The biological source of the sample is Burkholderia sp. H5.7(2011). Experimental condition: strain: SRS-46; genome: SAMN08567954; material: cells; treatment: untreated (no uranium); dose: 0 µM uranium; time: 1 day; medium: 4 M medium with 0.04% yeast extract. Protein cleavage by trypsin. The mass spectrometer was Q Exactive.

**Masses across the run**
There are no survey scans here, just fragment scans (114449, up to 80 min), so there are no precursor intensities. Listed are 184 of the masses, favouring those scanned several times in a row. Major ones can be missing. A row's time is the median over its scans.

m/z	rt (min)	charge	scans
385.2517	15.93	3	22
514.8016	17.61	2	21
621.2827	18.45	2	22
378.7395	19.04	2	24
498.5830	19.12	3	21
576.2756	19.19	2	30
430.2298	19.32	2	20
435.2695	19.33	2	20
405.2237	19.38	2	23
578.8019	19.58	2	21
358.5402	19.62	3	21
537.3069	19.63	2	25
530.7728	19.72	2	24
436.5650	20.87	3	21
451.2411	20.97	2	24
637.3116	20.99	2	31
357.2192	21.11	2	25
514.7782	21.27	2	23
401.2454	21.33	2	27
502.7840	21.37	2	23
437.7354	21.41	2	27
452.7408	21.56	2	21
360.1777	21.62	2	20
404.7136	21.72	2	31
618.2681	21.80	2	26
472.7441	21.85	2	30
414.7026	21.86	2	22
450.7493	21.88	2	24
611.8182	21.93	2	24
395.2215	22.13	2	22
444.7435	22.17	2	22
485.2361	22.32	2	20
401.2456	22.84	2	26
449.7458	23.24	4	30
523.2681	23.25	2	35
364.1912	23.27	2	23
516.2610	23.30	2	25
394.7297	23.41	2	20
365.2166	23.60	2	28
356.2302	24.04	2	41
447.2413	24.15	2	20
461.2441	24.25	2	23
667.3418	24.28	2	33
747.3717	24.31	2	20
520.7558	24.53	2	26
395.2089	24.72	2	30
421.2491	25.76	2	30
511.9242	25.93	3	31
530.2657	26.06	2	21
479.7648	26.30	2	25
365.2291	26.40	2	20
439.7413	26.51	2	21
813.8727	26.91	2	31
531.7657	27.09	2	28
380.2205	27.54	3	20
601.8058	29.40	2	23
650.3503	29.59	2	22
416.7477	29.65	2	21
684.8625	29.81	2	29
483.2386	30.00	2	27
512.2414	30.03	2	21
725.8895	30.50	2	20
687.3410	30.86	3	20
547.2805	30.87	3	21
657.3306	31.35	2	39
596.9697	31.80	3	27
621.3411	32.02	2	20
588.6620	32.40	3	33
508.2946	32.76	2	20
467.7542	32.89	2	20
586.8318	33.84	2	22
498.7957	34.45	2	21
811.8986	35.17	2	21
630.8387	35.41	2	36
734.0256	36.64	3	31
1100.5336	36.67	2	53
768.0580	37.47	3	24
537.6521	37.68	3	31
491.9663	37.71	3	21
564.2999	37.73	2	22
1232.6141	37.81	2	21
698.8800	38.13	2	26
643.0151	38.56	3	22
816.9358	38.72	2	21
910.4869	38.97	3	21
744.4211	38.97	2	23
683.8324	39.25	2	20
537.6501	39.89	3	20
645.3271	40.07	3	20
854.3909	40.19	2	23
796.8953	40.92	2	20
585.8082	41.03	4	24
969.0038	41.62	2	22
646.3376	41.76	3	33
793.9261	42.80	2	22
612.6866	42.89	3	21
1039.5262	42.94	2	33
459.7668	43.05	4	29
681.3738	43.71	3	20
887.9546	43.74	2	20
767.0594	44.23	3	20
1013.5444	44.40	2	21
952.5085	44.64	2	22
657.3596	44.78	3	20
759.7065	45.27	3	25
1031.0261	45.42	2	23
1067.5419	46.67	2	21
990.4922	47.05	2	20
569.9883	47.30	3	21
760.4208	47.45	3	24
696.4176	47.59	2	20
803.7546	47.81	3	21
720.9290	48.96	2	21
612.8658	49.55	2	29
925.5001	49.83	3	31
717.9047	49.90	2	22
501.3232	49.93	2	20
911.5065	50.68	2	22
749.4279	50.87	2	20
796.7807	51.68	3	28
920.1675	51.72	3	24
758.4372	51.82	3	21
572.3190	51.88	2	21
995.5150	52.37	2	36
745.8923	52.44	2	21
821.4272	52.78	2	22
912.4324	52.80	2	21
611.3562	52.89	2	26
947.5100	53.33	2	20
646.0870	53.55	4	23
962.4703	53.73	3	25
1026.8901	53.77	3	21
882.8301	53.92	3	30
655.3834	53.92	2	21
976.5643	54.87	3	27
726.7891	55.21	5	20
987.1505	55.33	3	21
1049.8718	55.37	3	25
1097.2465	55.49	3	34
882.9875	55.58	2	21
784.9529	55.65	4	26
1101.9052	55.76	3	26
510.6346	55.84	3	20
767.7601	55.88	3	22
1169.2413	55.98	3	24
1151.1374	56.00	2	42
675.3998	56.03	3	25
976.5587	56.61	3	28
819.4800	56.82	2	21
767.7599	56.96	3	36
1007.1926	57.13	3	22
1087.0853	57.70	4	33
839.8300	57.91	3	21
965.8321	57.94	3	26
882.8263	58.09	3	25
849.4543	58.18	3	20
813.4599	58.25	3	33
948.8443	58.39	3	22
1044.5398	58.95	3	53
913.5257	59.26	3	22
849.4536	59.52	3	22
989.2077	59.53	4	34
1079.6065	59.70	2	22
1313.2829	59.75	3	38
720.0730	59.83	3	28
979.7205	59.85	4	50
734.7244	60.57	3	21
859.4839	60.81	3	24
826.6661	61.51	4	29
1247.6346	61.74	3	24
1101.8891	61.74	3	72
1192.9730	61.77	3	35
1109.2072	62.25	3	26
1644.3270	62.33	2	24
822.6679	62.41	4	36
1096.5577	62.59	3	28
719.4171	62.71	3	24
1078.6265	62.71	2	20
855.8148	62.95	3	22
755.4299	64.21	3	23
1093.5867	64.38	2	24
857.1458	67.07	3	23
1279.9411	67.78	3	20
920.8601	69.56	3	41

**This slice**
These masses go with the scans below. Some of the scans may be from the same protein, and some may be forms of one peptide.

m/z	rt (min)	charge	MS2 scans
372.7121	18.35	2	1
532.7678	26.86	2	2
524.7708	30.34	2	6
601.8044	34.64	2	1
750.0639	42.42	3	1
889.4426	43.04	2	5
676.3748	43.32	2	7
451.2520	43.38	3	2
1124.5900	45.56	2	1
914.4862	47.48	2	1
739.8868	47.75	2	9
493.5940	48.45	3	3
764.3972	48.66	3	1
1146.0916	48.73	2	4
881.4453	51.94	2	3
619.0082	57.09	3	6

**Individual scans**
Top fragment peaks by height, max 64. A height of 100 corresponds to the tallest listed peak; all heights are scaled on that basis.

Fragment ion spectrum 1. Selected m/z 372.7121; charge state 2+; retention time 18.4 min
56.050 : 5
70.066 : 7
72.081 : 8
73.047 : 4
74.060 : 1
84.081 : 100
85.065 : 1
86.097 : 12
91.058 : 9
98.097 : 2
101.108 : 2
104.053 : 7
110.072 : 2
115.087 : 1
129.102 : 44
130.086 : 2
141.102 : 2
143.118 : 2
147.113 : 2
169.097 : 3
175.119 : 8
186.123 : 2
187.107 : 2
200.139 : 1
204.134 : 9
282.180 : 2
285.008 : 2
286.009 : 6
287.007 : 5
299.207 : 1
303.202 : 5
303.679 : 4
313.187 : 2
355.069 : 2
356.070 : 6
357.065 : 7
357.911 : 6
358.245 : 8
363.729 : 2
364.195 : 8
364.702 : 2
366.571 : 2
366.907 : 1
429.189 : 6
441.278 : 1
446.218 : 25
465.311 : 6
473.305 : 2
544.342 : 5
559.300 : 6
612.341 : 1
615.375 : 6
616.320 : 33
Annotated peaks: no ion series assigned
Proposed peptides: no confident match

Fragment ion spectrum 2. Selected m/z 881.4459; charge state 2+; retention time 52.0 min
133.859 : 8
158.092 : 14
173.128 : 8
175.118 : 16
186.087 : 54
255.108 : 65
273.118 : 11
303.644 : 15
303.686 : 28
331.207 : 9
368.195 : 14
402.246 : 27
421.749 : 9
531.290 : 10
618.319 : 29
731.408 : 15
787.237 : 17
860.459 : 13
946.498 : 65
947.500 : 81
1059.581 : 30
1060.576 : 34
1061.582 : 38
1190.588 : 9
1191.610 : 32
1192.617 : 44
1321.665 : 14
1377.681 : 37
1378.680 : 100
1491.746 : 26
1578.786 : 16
Annotated peaks:
* 175.118 = y1
* 331.207 = y3
* 402.246 = y4
* 531.290 = y5
* 618.319 = y6
* 731.408 = y7
* 946.498 = y9
* 1059.581 = y10
* 186.087 = b2
* 273.118 = b3
* 255.108 = b3-18
* 368.195 = b4-18
* 158.092 = a2
* 1060.576 = y10 13C
* 1061.582 = y10 13C2
Proposed peptides:
1. NASLGEMISQLSEAGVR, probability 0.99

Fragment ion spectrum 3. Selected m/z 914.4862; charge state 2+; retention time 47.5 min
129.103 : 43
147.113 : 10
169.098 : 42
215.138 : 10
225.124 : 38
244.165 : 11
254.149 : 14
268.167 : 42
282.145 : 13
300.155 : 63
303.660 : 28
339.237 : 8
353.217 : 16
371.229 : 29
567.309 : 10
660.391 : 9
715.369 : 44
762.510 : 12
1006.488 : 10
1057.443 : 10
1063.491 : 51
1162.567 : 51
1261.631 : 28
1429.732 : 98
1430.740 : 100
Annotated peaks: no ion series assigned
Proposed peptides: unidentified

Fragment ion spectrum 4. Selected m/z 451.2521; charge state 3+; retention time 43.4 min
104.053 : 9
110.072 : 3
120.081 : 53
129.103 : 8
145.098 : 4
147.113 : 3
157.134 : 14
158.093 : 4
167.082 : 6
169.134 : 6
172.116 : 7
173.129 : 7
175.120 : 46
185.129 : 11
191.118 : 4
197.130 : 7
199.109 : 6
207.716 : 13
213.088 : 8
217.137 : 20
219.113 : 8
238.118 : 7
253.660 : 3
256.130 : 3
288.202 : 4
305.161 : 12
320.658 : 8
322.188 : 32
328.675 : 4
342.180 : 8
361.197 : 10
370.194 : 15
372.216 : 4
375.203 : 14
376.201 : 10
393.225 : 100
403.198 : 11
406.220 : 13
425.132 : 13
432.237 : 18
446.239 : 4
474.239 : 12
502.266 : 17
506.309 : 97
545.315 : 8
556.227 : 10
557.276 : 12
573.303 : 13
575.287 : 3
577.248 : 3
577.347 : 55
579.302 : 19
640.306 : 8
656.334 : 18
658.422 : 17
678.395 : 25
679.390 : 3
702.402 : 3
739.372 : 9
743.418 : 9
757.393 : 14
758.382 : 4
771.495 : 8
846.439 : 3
Annotated peaks:
* 175.120 = y1
* 322.188 = y2
* 393.225 = y3
* 506.309 = y4
* 253.660 = y4^2
* 577.347 = y5
* 678.395 = y6
* 197.130 = b2
* 502.266 = b5
* 573.303 = b6
* 846.439 = b9
* 158.093 = y1-17
* 305.161 = y2-17
* 376.201 = y3-17
* 757.393 = b8-18
* 169.134 = a2
* 157.134 = internal-AL-28
* 185.129 = internal-AL
* 191.118 = internal-FA-28
* 199.109 = internal-PT
* 219.113 = internal-FA
* 238.118 = internal-PTG-18
* 256.130 = internal-PTG
* 403.198 = internal-PTGF
* 474.239 = internal-PTGFA
* 575.287 = internal-PTGFAT
* 120.081 = immonium F
Proposed peptides:
1. VPTGFATTALAFR, probability 0.99

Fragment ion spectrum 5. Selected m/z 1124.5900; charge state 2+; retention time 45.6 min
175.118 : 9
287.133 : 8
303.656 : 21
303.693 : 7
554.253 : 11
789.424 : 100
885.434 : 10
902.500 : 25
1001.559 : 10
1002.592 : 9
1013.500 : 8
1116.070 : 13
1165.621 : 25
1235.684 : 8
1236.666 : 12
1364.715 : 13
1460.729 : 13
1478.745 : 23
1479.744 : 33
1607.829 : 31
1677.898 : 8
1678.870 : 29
Annotated peaks:
* 175.118 = y1
* 789.424 = y6
* 902.500 = y7
* 1001.559 = y8
* 1235.684 = y10
* 1478.745 = y12
* 1677.898 = y14
* 287.133 = b3
* 885.434 = b9
* 1013.500 = b10
* 1460.729 = y12-18
* 554.253 = b6-17
* 1116.070 = parent-17^2
* 1479.744 = y12 13C
Proposed peptides:
1. TNAANVAKDQAYVIPFEQLR, probability 0.90

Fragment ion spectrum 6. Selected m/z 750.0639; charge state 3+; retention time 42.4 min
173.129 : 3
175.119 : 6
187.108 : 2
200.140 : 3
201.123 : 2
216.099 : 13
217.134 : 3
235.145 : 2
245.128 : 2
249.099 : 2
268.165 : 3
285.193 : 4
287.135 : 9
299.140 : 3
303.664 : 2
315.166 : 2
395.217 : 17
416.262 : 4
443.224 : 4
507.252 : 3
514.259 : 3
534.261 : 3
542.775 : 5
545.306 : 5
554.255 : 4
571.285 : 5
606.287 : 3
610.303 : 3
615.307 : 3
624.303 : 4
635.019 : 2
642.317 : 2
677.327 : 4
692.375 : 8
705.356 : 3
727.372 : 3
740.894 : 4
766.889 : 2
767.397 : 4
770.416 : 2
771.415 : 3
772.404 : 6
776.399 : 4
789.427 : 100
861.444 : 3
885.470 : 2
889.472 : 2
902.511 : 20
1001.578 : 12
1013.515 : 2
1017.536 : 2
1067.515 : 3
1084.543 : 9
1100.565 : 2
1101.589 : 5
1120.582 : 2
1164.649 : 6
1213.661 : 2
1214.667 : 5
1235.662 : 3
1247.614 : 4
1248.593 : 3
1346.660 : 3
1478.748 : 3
Same neutral mass as scan 5, in a different charge state, but 3 min earlier. Recurring here: scan 5's b3, b10, y1, y6, y7, y8, y10 and y12.
Annotated peaks:
* 175.119 = y1
* 416.262 = y3
* 545.306 = y4
* 692.375 = y5
* 789.427 = y6
* 395.217 = y6^2
* 902.511 = y7
* 1001.578 = y8
* 1164.649 = y9
* 1235.662 = y10
* 1478.748 = y12
* 216.099 = b2
* 287.135 = b3
* 571.285 = b6
* 642.317 = b7
* 770.416 = b8
* 443.224 = b9^2
* 1013.515 = b10
* 507.252 = b10^2
* 1084.543 = b11
* 542.775 = b11^2
* 1247.614 = b12
* 624.303 = b12^2
* 1346.660 = b13
* 771.415 = y6-18
* 772.404 = y6-17
* 554.255 = b6-17
* 1067.515 = b11-17
* 534.261 = b11-17^2
* 615.307 = b12-18^2
* 200.140 = internal-AK
* 217.134 = internal-PF-28
* 245.128 = internal-PF
* 315.166 = internal-AKD
Proposed peptides:
1. TNAANVAKDQAYVIPFEQLR, probability 0.99

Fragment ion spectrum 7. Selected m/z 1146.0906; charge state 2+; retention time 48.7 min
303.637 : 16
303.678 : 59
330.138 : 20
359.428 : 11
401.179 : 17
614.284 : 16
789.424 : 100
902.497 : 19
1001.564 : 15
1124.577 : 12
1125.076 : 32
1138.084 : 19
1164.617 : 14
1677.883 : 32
Annotated peaks:
* 789.424 = y6
* 902.497 = y7
* 1001.564 = y8
* 1164.617 = y9
* 1677.883 = y14
* 330.138 = b3
* 401.179 = b4
* 614.284 = b6
Proposed peptides:
1. [Carbamyl]-TNAANVAKDQAYVIPFEQLR, probability 0.40
2. another sequence or form, probability 0.60

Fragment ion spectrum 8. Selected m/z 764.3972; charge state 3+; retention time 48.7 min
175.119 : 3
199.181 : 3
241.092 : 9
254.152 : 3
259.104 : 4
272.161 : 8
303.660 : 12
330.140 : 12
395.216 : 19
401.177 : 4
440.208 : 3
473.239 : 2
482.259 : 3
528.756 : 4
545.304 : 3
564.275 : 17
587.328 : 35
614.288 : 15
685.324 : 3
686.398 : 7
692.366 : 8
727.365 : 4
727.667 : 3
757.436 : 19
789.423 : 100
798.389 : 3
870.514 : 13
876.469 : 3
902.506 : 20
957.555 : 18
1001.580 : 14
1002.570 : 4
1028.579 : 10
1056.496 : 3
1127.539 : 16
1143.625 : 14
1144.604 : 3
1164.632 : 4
Relative to scan 6, this peptide measures about 43.00 Da heavier. Recurring here: scan 6's y1, y4, y5, y6, y6^2, y7, y8 and y9. Moved by the same mass: that scan's b2 to 259.104, b3 to 330.140, b6 to 614.288, b7 to 685.324, b10 to 1056.496.
Annotated peaks:
* 175.119 = y1
* 545.304 = y4
* 692.366 = y5
* 789.423 = y6
* 395.216 = y6^2
* 902.506 = y7
* 1001.580 = y8
* 1164.632 = y9
* 259.104 = b2
* 330.140 = b3
* 401.177 = b4
* 614.288 = b6
* 685.324 = b7
* 1056.496 = b10
* 528.756 = b10^2
* 1127.539 = b11
* 564.275 = b11^2
* 241.092 = b2-18
Proposed peptides:
1. [Carbamyl]-TNAANVAKDQAYVIPFEQLR, probability 0.90

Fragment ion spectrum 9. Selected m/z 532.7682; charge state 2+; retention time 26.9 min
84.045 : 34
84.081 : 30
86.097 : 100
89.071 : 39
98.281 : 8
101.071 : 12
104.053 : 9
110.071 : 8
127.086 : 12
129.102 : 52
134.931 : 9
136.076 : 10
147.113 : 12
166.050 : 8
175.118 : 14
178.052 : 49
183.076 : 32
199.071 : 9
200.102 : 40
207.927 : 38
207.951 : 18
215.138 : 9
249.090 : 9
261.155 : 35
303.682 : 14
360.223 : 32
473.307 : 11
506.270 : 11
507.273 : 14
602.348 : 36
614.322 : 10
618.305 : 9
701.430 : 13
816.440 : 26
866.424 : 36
Annotated peaks:
* 147.113 = y1
* 261.155 = y3
* 360.223 = y4
* 473.307 = y5
* 602.348 = y6
* 816.440 = y8
* 249.090 = b2
* 129.102 = y1-18
* 84.045 = immonium E-18
* 84.081 = immonium K-17
* 86.097 = immonium L/I
* 104.053 = immonium M
Proposed peptides:
1. M[Oxidation]TDVEIVGGK, probability 0.99

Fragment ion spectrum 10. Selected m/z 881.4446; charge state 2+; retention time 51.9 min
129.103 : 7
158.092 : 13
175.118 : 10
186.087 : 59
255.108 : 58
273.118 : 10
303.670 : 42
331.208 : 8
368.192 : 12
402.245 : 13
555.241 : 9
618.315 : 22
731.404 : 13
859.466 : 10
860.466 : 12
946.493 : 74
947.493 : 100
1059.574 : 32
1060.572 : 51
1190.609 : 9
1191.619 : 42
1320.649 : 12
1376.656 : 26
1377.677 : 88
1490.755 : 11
Same precursor as scan 2 and at about the same time. Recurring here: scan 2's b3, y1, y3, y4, y6, y7, y9 and y10.
Annotated peaks:
* 175.118 = y1
* 331.208 = y3
* 402.245 = y4
* 618.315 = y6
* 731.404 = y7
* 859.466 = y8
* 946.493 = y9
* 1059.574 = y10
* 1190.609 = y11
* 186.087 = b2
* 273.118 = b3
* 255.108 = b3-18
* 368.192 = b4-18
* 555.241 = b6-17
* 158.092 = a2
Proposed peptides:
1. NASLGEMISQLSEAGVR, probability 0.99

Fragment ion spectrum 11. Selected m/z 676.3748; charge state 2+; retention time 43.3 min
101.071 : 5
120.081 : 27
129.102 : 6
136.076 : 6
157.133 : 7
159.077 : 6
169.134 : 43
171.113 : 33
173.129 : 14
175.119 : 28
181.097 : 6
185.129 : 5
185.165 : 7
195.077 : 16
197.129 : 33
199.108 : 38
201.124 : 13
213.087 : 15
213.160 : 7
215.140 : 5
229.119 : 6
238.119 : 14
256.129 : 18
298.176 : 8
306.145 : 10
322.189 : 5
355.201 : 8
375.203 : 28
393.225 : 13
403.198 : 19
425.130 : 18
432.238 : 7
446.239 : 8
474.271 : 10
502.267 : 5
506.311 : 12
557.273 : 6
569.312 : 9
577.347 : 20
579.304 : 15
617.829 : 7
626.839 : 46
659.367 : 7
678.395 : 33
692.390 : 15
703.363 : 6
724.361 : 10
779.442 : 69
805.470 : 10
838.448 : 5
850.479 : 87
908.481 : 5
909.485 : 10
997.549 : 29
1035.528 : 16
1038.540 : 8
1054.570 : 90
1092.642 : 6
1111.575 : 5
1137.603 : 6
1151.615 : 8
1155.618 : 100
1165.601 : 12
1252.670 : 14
Same neutral mass as scan 4, in a different charge state and at about the same time. Shared peaks include that scan's b2, b5, y1, y2, y3, y4, y5 and y6.
Annotated peaks:
* 175.119 = y1
* 322.189 = y2
* 393.225 = y3
* 506.311 = y4
* 577.347 = y5
* 678.395 = y6
* 779.442 = y7
* 850.479 = y8
* 997.549 = y9
* 1054.570 = y10
* 1155.618 = y11
* 1252.670 = y12
* 626.839 = y12^2
* 197.129 = b2
* 298.176 = b3
* 355.201 = b4
* 502.267 = b5
* 1137.603 = y11-18
* 569.312 = y11-18^2
* 617.829 = y12-18^2
* 169.134 = a2
* 474.271 = a5
* 157.133 = internal-AL-28
* 159.077 = internal-TG
* 171.113 = internal-PT-28
* 181.097 = internal-PT-18
* 185.129 = internal-AL
* 199.108 = internal-PT
* 238.119 = internal-PTG-18
* 256.129 = internal-PTG
* 306.145 = internal-TGF
* 403.198 = internal-PTGF
* 120.081 = immonium F
Proposed peptides:
1. VPTGFATTALAFR, probability 0.99

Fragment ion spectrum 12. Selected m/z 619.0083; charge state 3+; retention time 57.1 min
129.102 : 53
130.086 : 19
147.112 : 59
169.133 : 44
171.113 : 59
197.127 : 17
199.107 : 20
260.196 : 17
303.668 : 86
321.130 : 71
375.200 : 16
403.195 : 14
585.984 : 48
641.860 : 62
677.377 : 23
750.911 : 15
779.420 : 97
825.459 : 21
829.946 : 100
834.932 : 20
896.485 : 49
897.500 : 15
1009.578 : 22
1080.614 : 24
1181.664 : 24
Relative to scan 11, this peptide measures about 503.27 Da heavier. Shared peaks include scan 11's b2. Shifted by that mass: scan 11's y2 to 825.459 (y6 here), y4 to 1009.578 (y8 here), y5 to 1080.614 (y9 here), y6 to 1181.664 (y10 here).
Annotated peaks:
* 147.112 = y1
* 260.196 = y2
* 825.459 = y6
* 1009.578 = y8
* 1080.614 = y9
* 1181.664 = y10
* 641.860 = y11^2
* 677.377 = y12^2
* 750.911 = y13^2
* 779.420 = y14^2
* 829.946 = y15^2
* 585.984 = y16^3
* 197.127 = b2
* 129.102 = y1-18
* 130.086 = y1-17
* 169.133 = a2
* 171.113 = internal-PT-28
* 199.107 = internal-PT
* 403.195 = internal-PTGF
Proposed peptides:
1. VPTGFATTALAFRDFLK, probability 0.99

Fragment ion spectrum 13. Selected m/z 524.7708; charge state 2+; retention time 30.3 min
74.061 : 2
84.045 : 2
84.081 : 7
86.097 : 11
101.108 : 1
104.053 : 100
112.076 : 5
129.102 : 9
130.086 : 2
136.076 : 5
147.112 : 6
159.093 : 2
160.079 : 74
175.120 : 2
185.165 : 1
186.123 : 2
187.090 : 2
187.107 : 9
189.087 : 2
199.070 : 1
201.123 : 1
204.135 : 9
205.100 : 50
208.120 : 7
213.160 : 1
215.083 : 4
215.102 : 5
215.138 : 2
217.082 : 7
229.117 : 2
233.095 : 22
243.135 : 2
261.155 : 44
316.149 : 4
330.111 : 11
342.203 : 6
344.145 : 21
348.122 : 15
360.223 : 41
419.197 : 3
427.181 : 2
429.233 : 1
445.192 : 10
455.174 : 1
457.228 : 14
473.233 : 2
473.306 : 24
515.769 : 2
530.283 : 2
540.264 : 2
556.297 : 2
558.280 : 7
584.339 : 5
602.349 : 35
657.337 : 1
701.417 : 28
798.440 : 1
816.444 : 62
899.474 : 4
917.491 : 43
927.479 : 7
Against scan 9, this peptide measures about 15.99 Da lighter. Shared peaks include that scan's y1, y3, y4, y5, y6 and y8. Moved by the same mass: scan 9's b2 to 233.095.
Annotated peaks:
* 147.112 = y1
* 204.135 = y2
* 261.155 = y3
* 360.223 = y4
* 473.306 = y5
* 602.349 = y6
* 701.417 = y7
* 816.444 = y8
* 917.491 = y9
* 233.095 = b2
* 348.122 = b3
* 129.102 = y1-18
* 130.086 = y1-17
* 186.123 = y2-18
* 187.107 = y2-17
* 584.339 = y6-18
* 342.203 = y7-18^2
* 798.440 = y8-18
* 899.474 = y9-18
* 215.083 = b2-18
* 330.111 = b3-18
* 205.100 = a2
* 515.769 = parent-18^2
* 185.165 = internal-IV-28
* 189.087 = internal-TD-28
* 199.070 = internal-TD-18
* 201.123 = internal-VE-28
* 213.160 = internal-IV
* 215.102 = internal-DV
* 215.138 = internal-EI-28
* 217.082 = internal-TD
* 229.117 = internal-VE
* 243.135 = internal-EI
* 316.149 = internal-TDV
* 344.145 = internal-DVE
* 445.192 = internal-TDVE
* 457.228 = internal-DVEI
* 74.061 = immonium T
* 84.045 = immonium E-18
* 84.081 = immonium K-17
* 86.097 = immonium L/I
* 101.108 = immonium K
* 104.053 = immonium M
Proposed peptides:
1. MTDVEIVGGK, probability 0.99

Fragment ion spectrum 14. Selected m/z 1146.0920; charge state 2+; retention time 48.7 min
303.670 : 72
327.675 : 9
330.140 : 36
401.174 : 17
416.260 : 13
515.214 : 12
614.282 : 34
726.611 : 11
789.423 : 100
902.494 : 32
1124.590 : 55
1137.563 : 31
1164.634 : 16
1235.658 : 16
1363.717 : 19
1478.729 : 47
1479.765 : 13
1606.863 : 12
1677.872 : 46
The same neutral mass as scan 8, in a different charge state and at about the same time. The peaks in common include scan 8's b3, b4, b6, y6, y7 and y9.
Annotated peaks:
* 416.260 = y3
* 789.423 = y6
* 902.494 = y7
* 1164.634 = y9
* 1235.658 = y10
* 1363.717 = y11
* 1478.729 = y12
* 1606.863 = y13
* 1677.872 = y14
* 330.140 = b3
* 401.174 = b4
* 515.214 = b5
* 614.282 = b6
* 1137.563 = parent-17^2
Proposed peptides:
1. [Carbamyl]-TNAANVAKDQAYVIPFEQLR, probability 0.90

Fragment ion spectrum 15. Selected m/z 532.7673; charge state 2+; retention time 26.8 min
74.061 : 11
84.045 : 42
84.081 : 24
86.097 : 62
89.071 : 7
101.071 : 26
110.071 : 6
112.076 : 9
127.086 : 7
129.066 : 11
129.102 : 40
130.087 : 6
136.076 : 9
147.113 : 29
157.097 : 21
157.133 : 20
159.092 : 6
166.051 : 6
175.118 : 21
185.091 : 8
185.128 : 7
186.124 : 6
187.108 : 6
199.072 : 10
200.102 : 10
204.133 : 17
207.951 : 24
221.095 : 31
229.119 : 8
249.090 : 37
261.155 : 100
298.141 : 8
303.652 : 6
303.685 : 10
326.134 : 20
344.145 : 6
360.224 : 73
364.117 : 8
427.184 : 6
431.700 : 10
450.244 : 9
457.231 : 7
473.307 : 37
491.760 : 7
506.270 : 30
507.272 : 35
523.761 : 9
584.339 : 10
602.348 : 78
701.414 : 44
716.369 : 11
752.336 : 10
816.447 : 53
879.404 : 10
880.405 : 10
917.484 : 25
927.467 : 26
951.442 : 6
The same precursor as scan 9 and at about the same time. The peaks in common include scan 9's b2, y1, y3, y4, y5, y6 and y8.
Annotated peaks:
* 147.113 = y1
* 204.133 = y2
* 261.155 = y3
* 360.224 = y4
* 473.307 = y5
* 602.348 = y6
* 701.414 = y7
* 816.447 = y8
* 917.484 = y9
* 249.090 = b2
* 364.117 = b3
* 129.102 = y1-18
* 130.087 = y1-17
* 186.124 = y2-18
* 187.108 = y2-17
* 584.339 = y6-18
* 450.244 = y9-18^2
* 185.091 = b2-64
* 221.095 = a2
* 523.761 = parent-18^2
* 157.097 = internal-VG
* 229.119 = internal-VE
* 326.134 = internal-DVE-18
* 344.145 = internal-DVE
* 457.231 = internal-DVEI
* 74.061 = immonium T
* 84.045 = immonium E-18
* 84.081 = immonium K-17
* 86.097 = immonium L/I
Proposed peptides:
1. M[Oxidation]TDVEIVGGK, probability 0.99

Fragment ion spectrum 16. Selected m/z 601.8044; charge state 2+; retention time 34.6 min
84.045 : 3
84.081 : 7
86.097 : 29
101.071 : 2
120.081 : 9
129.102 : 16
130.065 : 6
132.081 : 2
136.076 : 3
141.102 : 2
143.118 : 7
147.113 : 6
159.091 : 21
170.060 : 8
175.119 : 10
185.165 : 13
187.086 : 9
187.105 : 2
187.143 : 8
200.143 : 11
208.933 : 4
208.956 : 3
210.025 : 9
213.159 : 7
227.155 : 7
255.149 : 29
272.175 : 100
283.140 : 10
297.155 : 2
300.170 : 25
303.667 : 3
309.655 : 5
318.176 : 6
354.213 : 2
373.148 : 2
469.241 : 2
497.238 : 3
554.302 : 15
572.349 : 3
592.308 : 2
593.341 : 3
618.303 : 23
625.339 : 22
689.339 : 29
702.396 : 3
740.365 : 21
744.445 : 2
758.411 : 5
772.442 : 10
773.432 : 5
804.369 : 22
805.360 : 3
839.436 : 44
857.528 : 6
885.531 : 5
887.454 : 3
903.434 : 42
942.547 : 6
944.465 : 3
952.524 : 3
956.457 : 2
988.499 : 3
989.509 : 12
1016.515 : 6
Annotated peaks:
* 175.119 = y1
* 618.303 = y5
* 309.655 = y5^2
* 689.339 = y6
* 804.369 = y7
* 903.434 = y8
* 1016.515 = y9
* 300.170 = b2
* 554.302 = y5-64
* 625.339 = y6-64
* 740.365 = y7-64
* 839.436 = y8-64
* 952.524 = y9-64
* 272.175 = a2
* 185.165 = internal-IV-28
* 213.159 = internal-IV
* 84.045 = immonium Q-17
* 86.097 = immonium L/I
* 101.071 = immonium Q
* 159.091 = immonium W
Proposed peptides:
1. WIVDAPM[Oxidation]QAR, probability 0.99

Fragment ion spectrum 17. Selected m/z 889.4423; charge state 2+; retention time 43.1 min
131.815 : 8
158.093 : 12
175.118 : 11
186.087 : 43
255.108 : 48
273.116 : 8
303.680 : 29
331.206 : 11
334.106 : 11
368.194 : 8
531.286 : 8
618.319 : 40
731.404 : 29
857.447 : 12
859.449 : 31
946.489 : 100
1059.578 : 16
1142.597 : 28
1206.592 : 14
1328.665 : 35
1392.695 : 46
Relative to scan 2, the neutral mass is about 15.99 Da heavier. Shared peaks include scan 2's b3, y1, y3, y5, y6, y7, y9 and y10.
Annotated peaks:
* 175.118 = y1
* 331.206 = y3
* 531.286 = y5
* 618.319 = y6
* 731.404 = y7
* 859.449 = y8
* 946.489 = y9
* 1059.578 = y10
* 1206.592 = y11
* 1392.695 = y13
* 186.087 = b2
* 273.116 = b3
* 1328.665 = y13-64
* 255.108 = b3-18
* 368.194 = b4-18
* 158.093 = a2
* 334.106 = internal-GEM[Oxidation]
Proposed peptides:
1. NASLGEM[Oxidation]ISQLSEAGVR, probability 0.99

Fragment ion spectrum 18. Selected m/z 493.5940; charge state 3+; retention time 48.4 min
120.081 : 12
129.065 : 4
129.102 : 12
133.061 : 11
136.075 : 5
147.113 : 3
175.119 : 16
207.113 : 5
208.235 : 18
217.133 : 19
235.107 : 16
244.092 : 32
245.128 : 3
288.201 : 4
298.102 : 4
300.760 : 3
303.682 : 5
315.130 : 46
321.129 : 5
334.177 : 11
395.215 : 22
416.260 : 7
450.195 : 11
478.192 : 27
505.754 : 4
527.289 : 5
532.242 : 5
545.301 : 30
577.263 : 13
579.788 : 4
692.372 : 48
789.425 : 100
Relative to scan 5, the neutral mass is about 769.41 Da lighter. Recurring here: scan 5's y1 and y6. Moved by the same mass: that scan's b10 to 244.092 (b2 here).
Annotated peaks:
* 175.119 = y1
* 288.201 = y2
* 416.260 = y3
* 545.301 = y4
* 692.372 = y5
* 789.425 = y6
* 395.215 = y6^2
* 244.092 = b2
* 315.130 = b3
* 478.192 = b4
* 577.263 = b5
* 527.289 = y4-18
* 298.102 = b3-17
* 450.195 = a4
* 207.113 = internal-AY-28
* 217.133 = internal-PF-28
* 235.107 = internal-AY
* 245.128 = internal-PF
* 334.177 = internal-AYV
* 120.081 = immonium F
* 136.075 = immonium Y
Proposed peptides:
1. DQAYVIPFEQLR, probability 0.99

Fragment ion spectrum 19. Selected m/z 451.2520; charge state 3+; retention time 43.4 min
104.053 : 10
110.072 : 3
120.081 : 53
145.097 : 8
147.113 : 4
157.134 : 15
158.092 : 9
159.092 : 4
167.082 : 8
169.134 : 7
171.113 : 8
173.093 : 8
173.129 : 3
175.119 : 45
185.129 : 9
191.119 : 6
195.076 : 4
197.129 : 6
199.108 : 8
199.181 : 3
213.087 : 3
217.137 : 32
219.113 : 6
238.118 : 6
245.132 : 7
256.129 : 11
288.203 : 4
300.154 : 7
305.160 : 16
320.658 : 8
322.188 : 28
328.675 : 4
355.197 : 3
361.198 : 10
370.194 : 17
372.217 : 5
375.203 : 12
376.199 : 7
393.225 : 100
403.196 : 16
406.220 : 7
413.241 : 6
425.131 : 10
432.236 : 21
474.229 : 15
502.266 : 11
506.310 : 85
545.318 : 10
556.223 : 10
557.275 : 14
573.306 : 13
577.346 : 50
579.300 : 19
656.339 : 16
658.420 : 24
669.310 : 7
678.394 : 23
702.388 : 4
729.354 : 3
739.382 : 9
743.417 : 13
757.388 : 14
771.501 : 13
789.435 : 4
The same precursor as scan 4 and at about the same time. The peaks in common include scan 4's b5, b6, y1, y2, y3, y4, y5 and y6.
Annotated peaks:
* 175.119 = y1
* 322.188 = y2
* 393.225 = y3
* 506.310 = y4
* 577.346 = y5
* 678.394 = y6
* 197.129 = b2
* 355.197 = b4
* 502.266 = b5
* 573.306 = b6
* 158.092 = y1-17
* 305.160 = y2-17
* 376.199 = y3-17
* 656.339 = b7-18
* 757.388 = b8-18
* 169.134 = a2
* 145.097 = internal-AT-28
* 157.134 = internal-AL-28
* 171.113 = internal-PT-28
* 173.093 = internal-AT
* 185.129 = internal-AL
* 191.119 = internal-FA-28
* 199.108 = internal-PT
* 219.113 = internal-FA
* 238.118 = internal-PTG-18
* 256.129 = internal-PTG
* 403.196 = internal-PTGF
* 120.081 = immonium F
Proposed peptides:
1. VPTGFATTALAFR, probability 0.99

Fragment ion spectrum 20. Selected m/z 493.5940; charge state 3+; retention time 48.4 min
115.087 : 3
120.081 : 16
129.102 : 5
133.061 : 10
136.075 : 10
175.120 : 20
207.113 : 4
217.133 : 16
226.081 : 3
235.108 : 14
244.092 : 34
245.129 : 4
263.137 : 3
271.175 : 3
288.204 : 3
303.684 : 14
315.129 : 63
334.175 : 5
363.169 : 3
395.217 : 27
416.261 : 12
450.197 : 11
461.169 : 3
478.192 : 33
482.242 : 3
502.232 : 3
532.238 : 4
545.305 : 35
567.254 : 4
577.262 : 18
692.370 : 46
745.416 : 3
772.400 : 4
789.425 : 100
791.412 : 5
The same precursor as scan 18 and at about the same time. Shared peaks include scan 18's b5, y1, y2, y3, y4, y5, y6 and y6^2.
Annotated peaks:
* 175.120 = y1
* 288.204 = y2
* 416.261 = y3
* 545.305 = y4
* 692.370 = y5
* 789.425 = y6
* 395.217 = y6^2
* 244.092 = b2
* 315.129 = b3
* 478.192 = b4
* 577.262 = b5
* 271.175 = y2-17
* 772.400 = y6-17
* 226.081 = b2-18
* 461.169 = b4-17
* 450.197 = a4
* 207.113 = internal-AY-28
* 217.133 = internal-PF-28
* 235.108 = internal-AY
* 245.129 = internal-PF
* 263.137 = internal-YV
* 334.175 = internal-AYV
* 363.169 = internal-QAY
* 502.232 = internal-PFEQ
* 120.081 = immonium F
* 136.075 = immonium Y
Proposed peptides:
1. DQAYVIPFEQLR, probability 0.99

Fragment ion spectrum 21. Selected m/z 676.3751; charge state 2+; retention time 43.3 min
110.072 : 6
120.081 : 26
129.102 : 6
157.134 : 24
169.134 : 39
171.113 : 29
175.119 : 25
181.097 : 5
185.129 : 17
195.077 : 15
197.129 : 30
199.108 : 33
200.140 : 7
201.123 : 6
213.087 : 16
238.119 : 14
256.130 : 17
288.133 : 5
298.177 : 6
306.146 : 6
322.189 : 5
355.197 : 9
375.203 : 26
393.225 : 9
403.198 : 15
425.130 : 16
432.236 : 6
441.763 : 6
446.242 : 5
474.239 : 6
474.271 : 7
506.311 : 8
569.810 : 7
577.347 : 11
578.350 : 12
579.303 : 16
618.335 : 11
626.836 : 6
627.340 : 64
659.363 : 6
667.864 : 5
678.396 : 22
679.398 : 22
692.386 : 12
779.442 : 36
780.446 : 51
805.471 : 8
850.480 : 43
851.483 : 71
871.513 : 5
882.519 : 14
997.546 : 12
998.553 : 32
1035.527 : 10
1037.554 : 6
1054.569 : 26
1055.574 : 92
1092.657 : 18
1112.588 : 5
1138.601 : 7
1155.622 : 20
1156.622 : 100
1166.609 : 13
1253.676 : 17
Same precursor as scan 11 and at about the same time. Recurring here: scan 11's y5, y6, y7, y8, y9, y10, y11 and y12^2.
Annotated peaks:
* 175.119 = y1
* 322.189 = y2
* 393.225 = y3
* 506.311 = y4
* 577.347 = y5
* 678.396 = y6
* 779.442 = y7
* 850.480 = y8
* 997.546 = y9
* 1054.569 = y10
* 1155.622 = y11
* 626.836 = y12^2
* 197.129 = b2
* 298.177 = b3
* 355.197 = b4
* 1037.554 = y10-17
* 1138.601 = y11-17
* 169.134 = a2
* 667.864 = parent-17^2
* 238.119 = internal-PTG-18
* 256.130 = internal-PTG
* 288.133 = internal-TGF-18
* 306.146 = internal-TGF
* 403.198 = internal-PTGF
* 474.239 = internal-PTGFA
* 120.081 = immonium F
Proposed peptides:
1. VPTGFATTALAFR, probability 0.99

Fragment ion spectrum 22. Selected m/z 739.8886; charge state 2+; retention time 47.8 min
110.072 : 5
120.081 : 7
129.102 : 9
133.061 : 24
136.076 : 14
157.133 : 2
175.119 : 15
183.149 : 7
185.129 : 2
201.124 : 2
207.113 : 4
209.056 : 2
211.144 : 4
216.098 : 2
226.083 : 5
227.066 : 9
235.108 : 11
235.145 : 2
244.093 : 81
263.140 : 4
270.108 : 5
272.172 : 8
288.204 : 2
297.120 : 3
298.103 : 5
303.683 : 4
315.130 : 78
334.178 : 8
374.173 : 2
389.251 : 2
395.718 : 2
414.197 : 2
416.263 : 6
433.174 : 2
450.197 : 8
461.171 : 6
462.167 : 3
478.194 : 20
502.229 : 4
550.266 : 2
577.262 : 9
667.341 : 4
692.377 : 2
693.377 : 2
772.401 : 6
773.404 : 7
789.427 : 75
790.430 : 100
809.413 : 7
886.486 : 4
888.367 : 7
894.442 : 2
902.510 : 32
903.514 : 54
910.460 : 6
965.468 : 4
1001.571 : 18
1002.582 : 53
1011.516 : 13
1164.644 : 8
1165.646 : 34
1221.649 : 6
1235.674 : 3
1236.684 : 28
Same neutral mass as scan 18, at another charge. Shared peaks include scan 18's b3, b4, b5, y1, y2, y3, y5 and y6.
Annotated peaks:
* 175.119 = y1
* 288.204 = y2
* 416.263 = y3
* 692.377 = y5
* 789.427 = y6
* 902.510 = y7
* 1001.571 = y8
* 1164.644 = y9
* 1235.674 = y10
* 244.093 = b2
* 315.130 = b3
* 478.194 = b4
* 577.262 = b5
* 772.401 = y6-17
* 226.083 = b2-18
* 227.066 = b2-17
* 297.120 = b3-18
* 298.103 = b3-17
* 461.171 = b4-17
* 216.098 = a2
* 450.197 = a4
* 183.149 = internal-IP-28
* 207.113 = internal-AY-28
* 211.144 = internal-IP
* 235.108 = internal-AY
* 235.145 = internal-YV-28
* 263.140 = internal-YV
* 334.178 = internal-AYV
* 374.173 = internal-PFE
* 502.229 = internal-PFEQ
* 120.081 = immonium F
* 136.076 = immonium Y
Proposed peptides:
1. DQAYVIPFEQLR, probability 0.99

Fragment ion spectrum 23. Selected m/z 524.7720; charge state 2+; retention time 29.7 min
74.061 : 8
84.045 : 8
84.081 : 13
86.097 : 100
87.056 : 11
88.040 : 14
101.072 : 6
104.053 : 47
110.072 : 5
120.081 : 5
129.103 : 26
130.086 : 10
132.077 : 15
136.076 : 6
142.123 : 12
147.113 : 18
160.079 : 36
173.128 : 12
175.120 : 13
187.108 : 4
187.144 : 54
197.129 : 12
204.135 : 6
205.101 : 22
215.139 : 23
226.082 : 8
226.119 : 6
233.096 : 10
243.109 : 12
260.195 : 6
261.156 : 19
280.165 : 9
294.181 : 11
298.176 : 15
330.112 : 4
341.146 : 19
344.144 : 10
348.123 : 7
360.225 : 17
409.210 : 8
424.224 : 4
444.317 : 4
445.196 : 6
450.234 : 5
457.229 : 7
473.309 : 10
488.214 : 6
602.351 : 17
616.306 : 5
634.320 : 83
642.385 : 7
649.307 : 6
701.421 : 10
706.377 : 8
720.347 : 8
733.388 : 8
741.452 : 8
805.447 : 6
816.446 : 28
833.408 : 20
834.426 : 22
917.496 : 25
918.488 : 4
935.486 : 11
Same precursor as scan 13. Recurring here: scan 13's y2, y3, y4, y5, y6, y7, y8 and y9.
Annotated peaks:
* 147.113 = y1
* 204.135 = y2
* 261.156 = y3
* 360.225 = y4
* 473.309 = y5
* 602.351 = y6
* 701.421 = y7
* 816.446 = y8
* 917.496 = y9
* 233.096 = b2
* 348.123 = b3
* 129.103 = y1-18
* 130.086 = y1-17
* 187.108 = y2-17
* 330.112 = b3-18
* 205.101 = a2
* 344.144 = internal-DVE
* 445.196 = internal-TDVE
* 457.229 = internal-DVEI
* 74.061 = immonium T
* 84.045 = immonium E-18
* 84.081 = immonium K-17
* 86.097 = immonium L/I
* 88.040 = immonium D
* 104.053 = immonium M
Proposed peptides:
1. MTDVEIVGGK, probability 0.99

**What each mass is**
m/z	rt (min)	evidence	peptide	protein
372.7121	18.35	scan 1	unknown	-
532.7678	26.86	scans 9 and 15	M[Oxidation]TDVEIVGGK	Phosphoenolpyruvate synthase (A0A107JFY2)
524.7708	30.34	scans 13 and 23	MTDVEIVGGK	Phosphoenolpyruvate synthase (A0A107JFY2)
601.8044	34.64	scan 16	WIVDAPM[Oxidation]QAR	a variant or close relative of Phosphoenolpyruvate synthase (A0A107JFY2)
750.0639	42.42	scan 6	TNAANVAKDQAYVIPFEQLR	Phosphoenolpyruvate synthase (A0A107JFY2)
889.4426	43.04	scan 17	NASLGEM[Oxidation]ISQLSEAGVR	a variant or close relative of Phosphoenolpyruvate synthase (A0A107JFY2)
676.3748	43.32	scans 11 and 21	VPTGFATTALAFR	Phosphoenolpyruvate synthase (A0A107JFY2)
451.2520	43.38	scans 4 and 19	VPTGFATTALAFR	Phosphoenolpyruvate synthase (A0A107JFY2)
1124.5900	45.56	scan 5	TNAANVAKDQAYVIPFEQLR	Phosphoenolpyruvate synthase (A0A107JFY2)
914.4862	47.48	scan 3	unknown	-
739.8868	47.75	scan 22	DQAYVIPFEQLR	Phosphoenolpyruvate synthase (A0A107JFY2)
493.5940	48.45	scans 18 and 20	DQAYVIPFEQLR	Phosphoenolpyruvate synthase (A0A107JFY2)
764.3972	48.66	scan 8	[Carbamyl]-TNAANVAKDQAYVIPFEQLR	Phosphoenolpyruvate synthase (A0A107JFY2)
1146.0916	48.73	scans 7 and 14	[Carbamyl]-TNAANVAKDQAYVIPFEQLR	Phosphoenolpyruvate synthase (A0A107JFY2)
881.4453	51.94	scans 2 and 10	NASLGEMISQLSEAGVR	a variant or close relative of Phosphoenolpyruvate synthase (A0A107JFY2)
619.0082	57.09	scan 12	VPTGFATTALAFRDFLK	Phosphoenolpyruvate synthase (A0A107JFY2)

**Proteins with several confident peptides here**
- Scans 2, 4, 5, 6, 8, 9, 10, 11, 12, 13, 14, 15, 16, 17, 18, 19, 20, 21, 22 and 23: 7 peptides of Phosphoenolpyruvate synthase (WM16_15400, A0A107JFY2, Burkholderia ubonensis) or of its close relatives. Scan 7 may belong here too.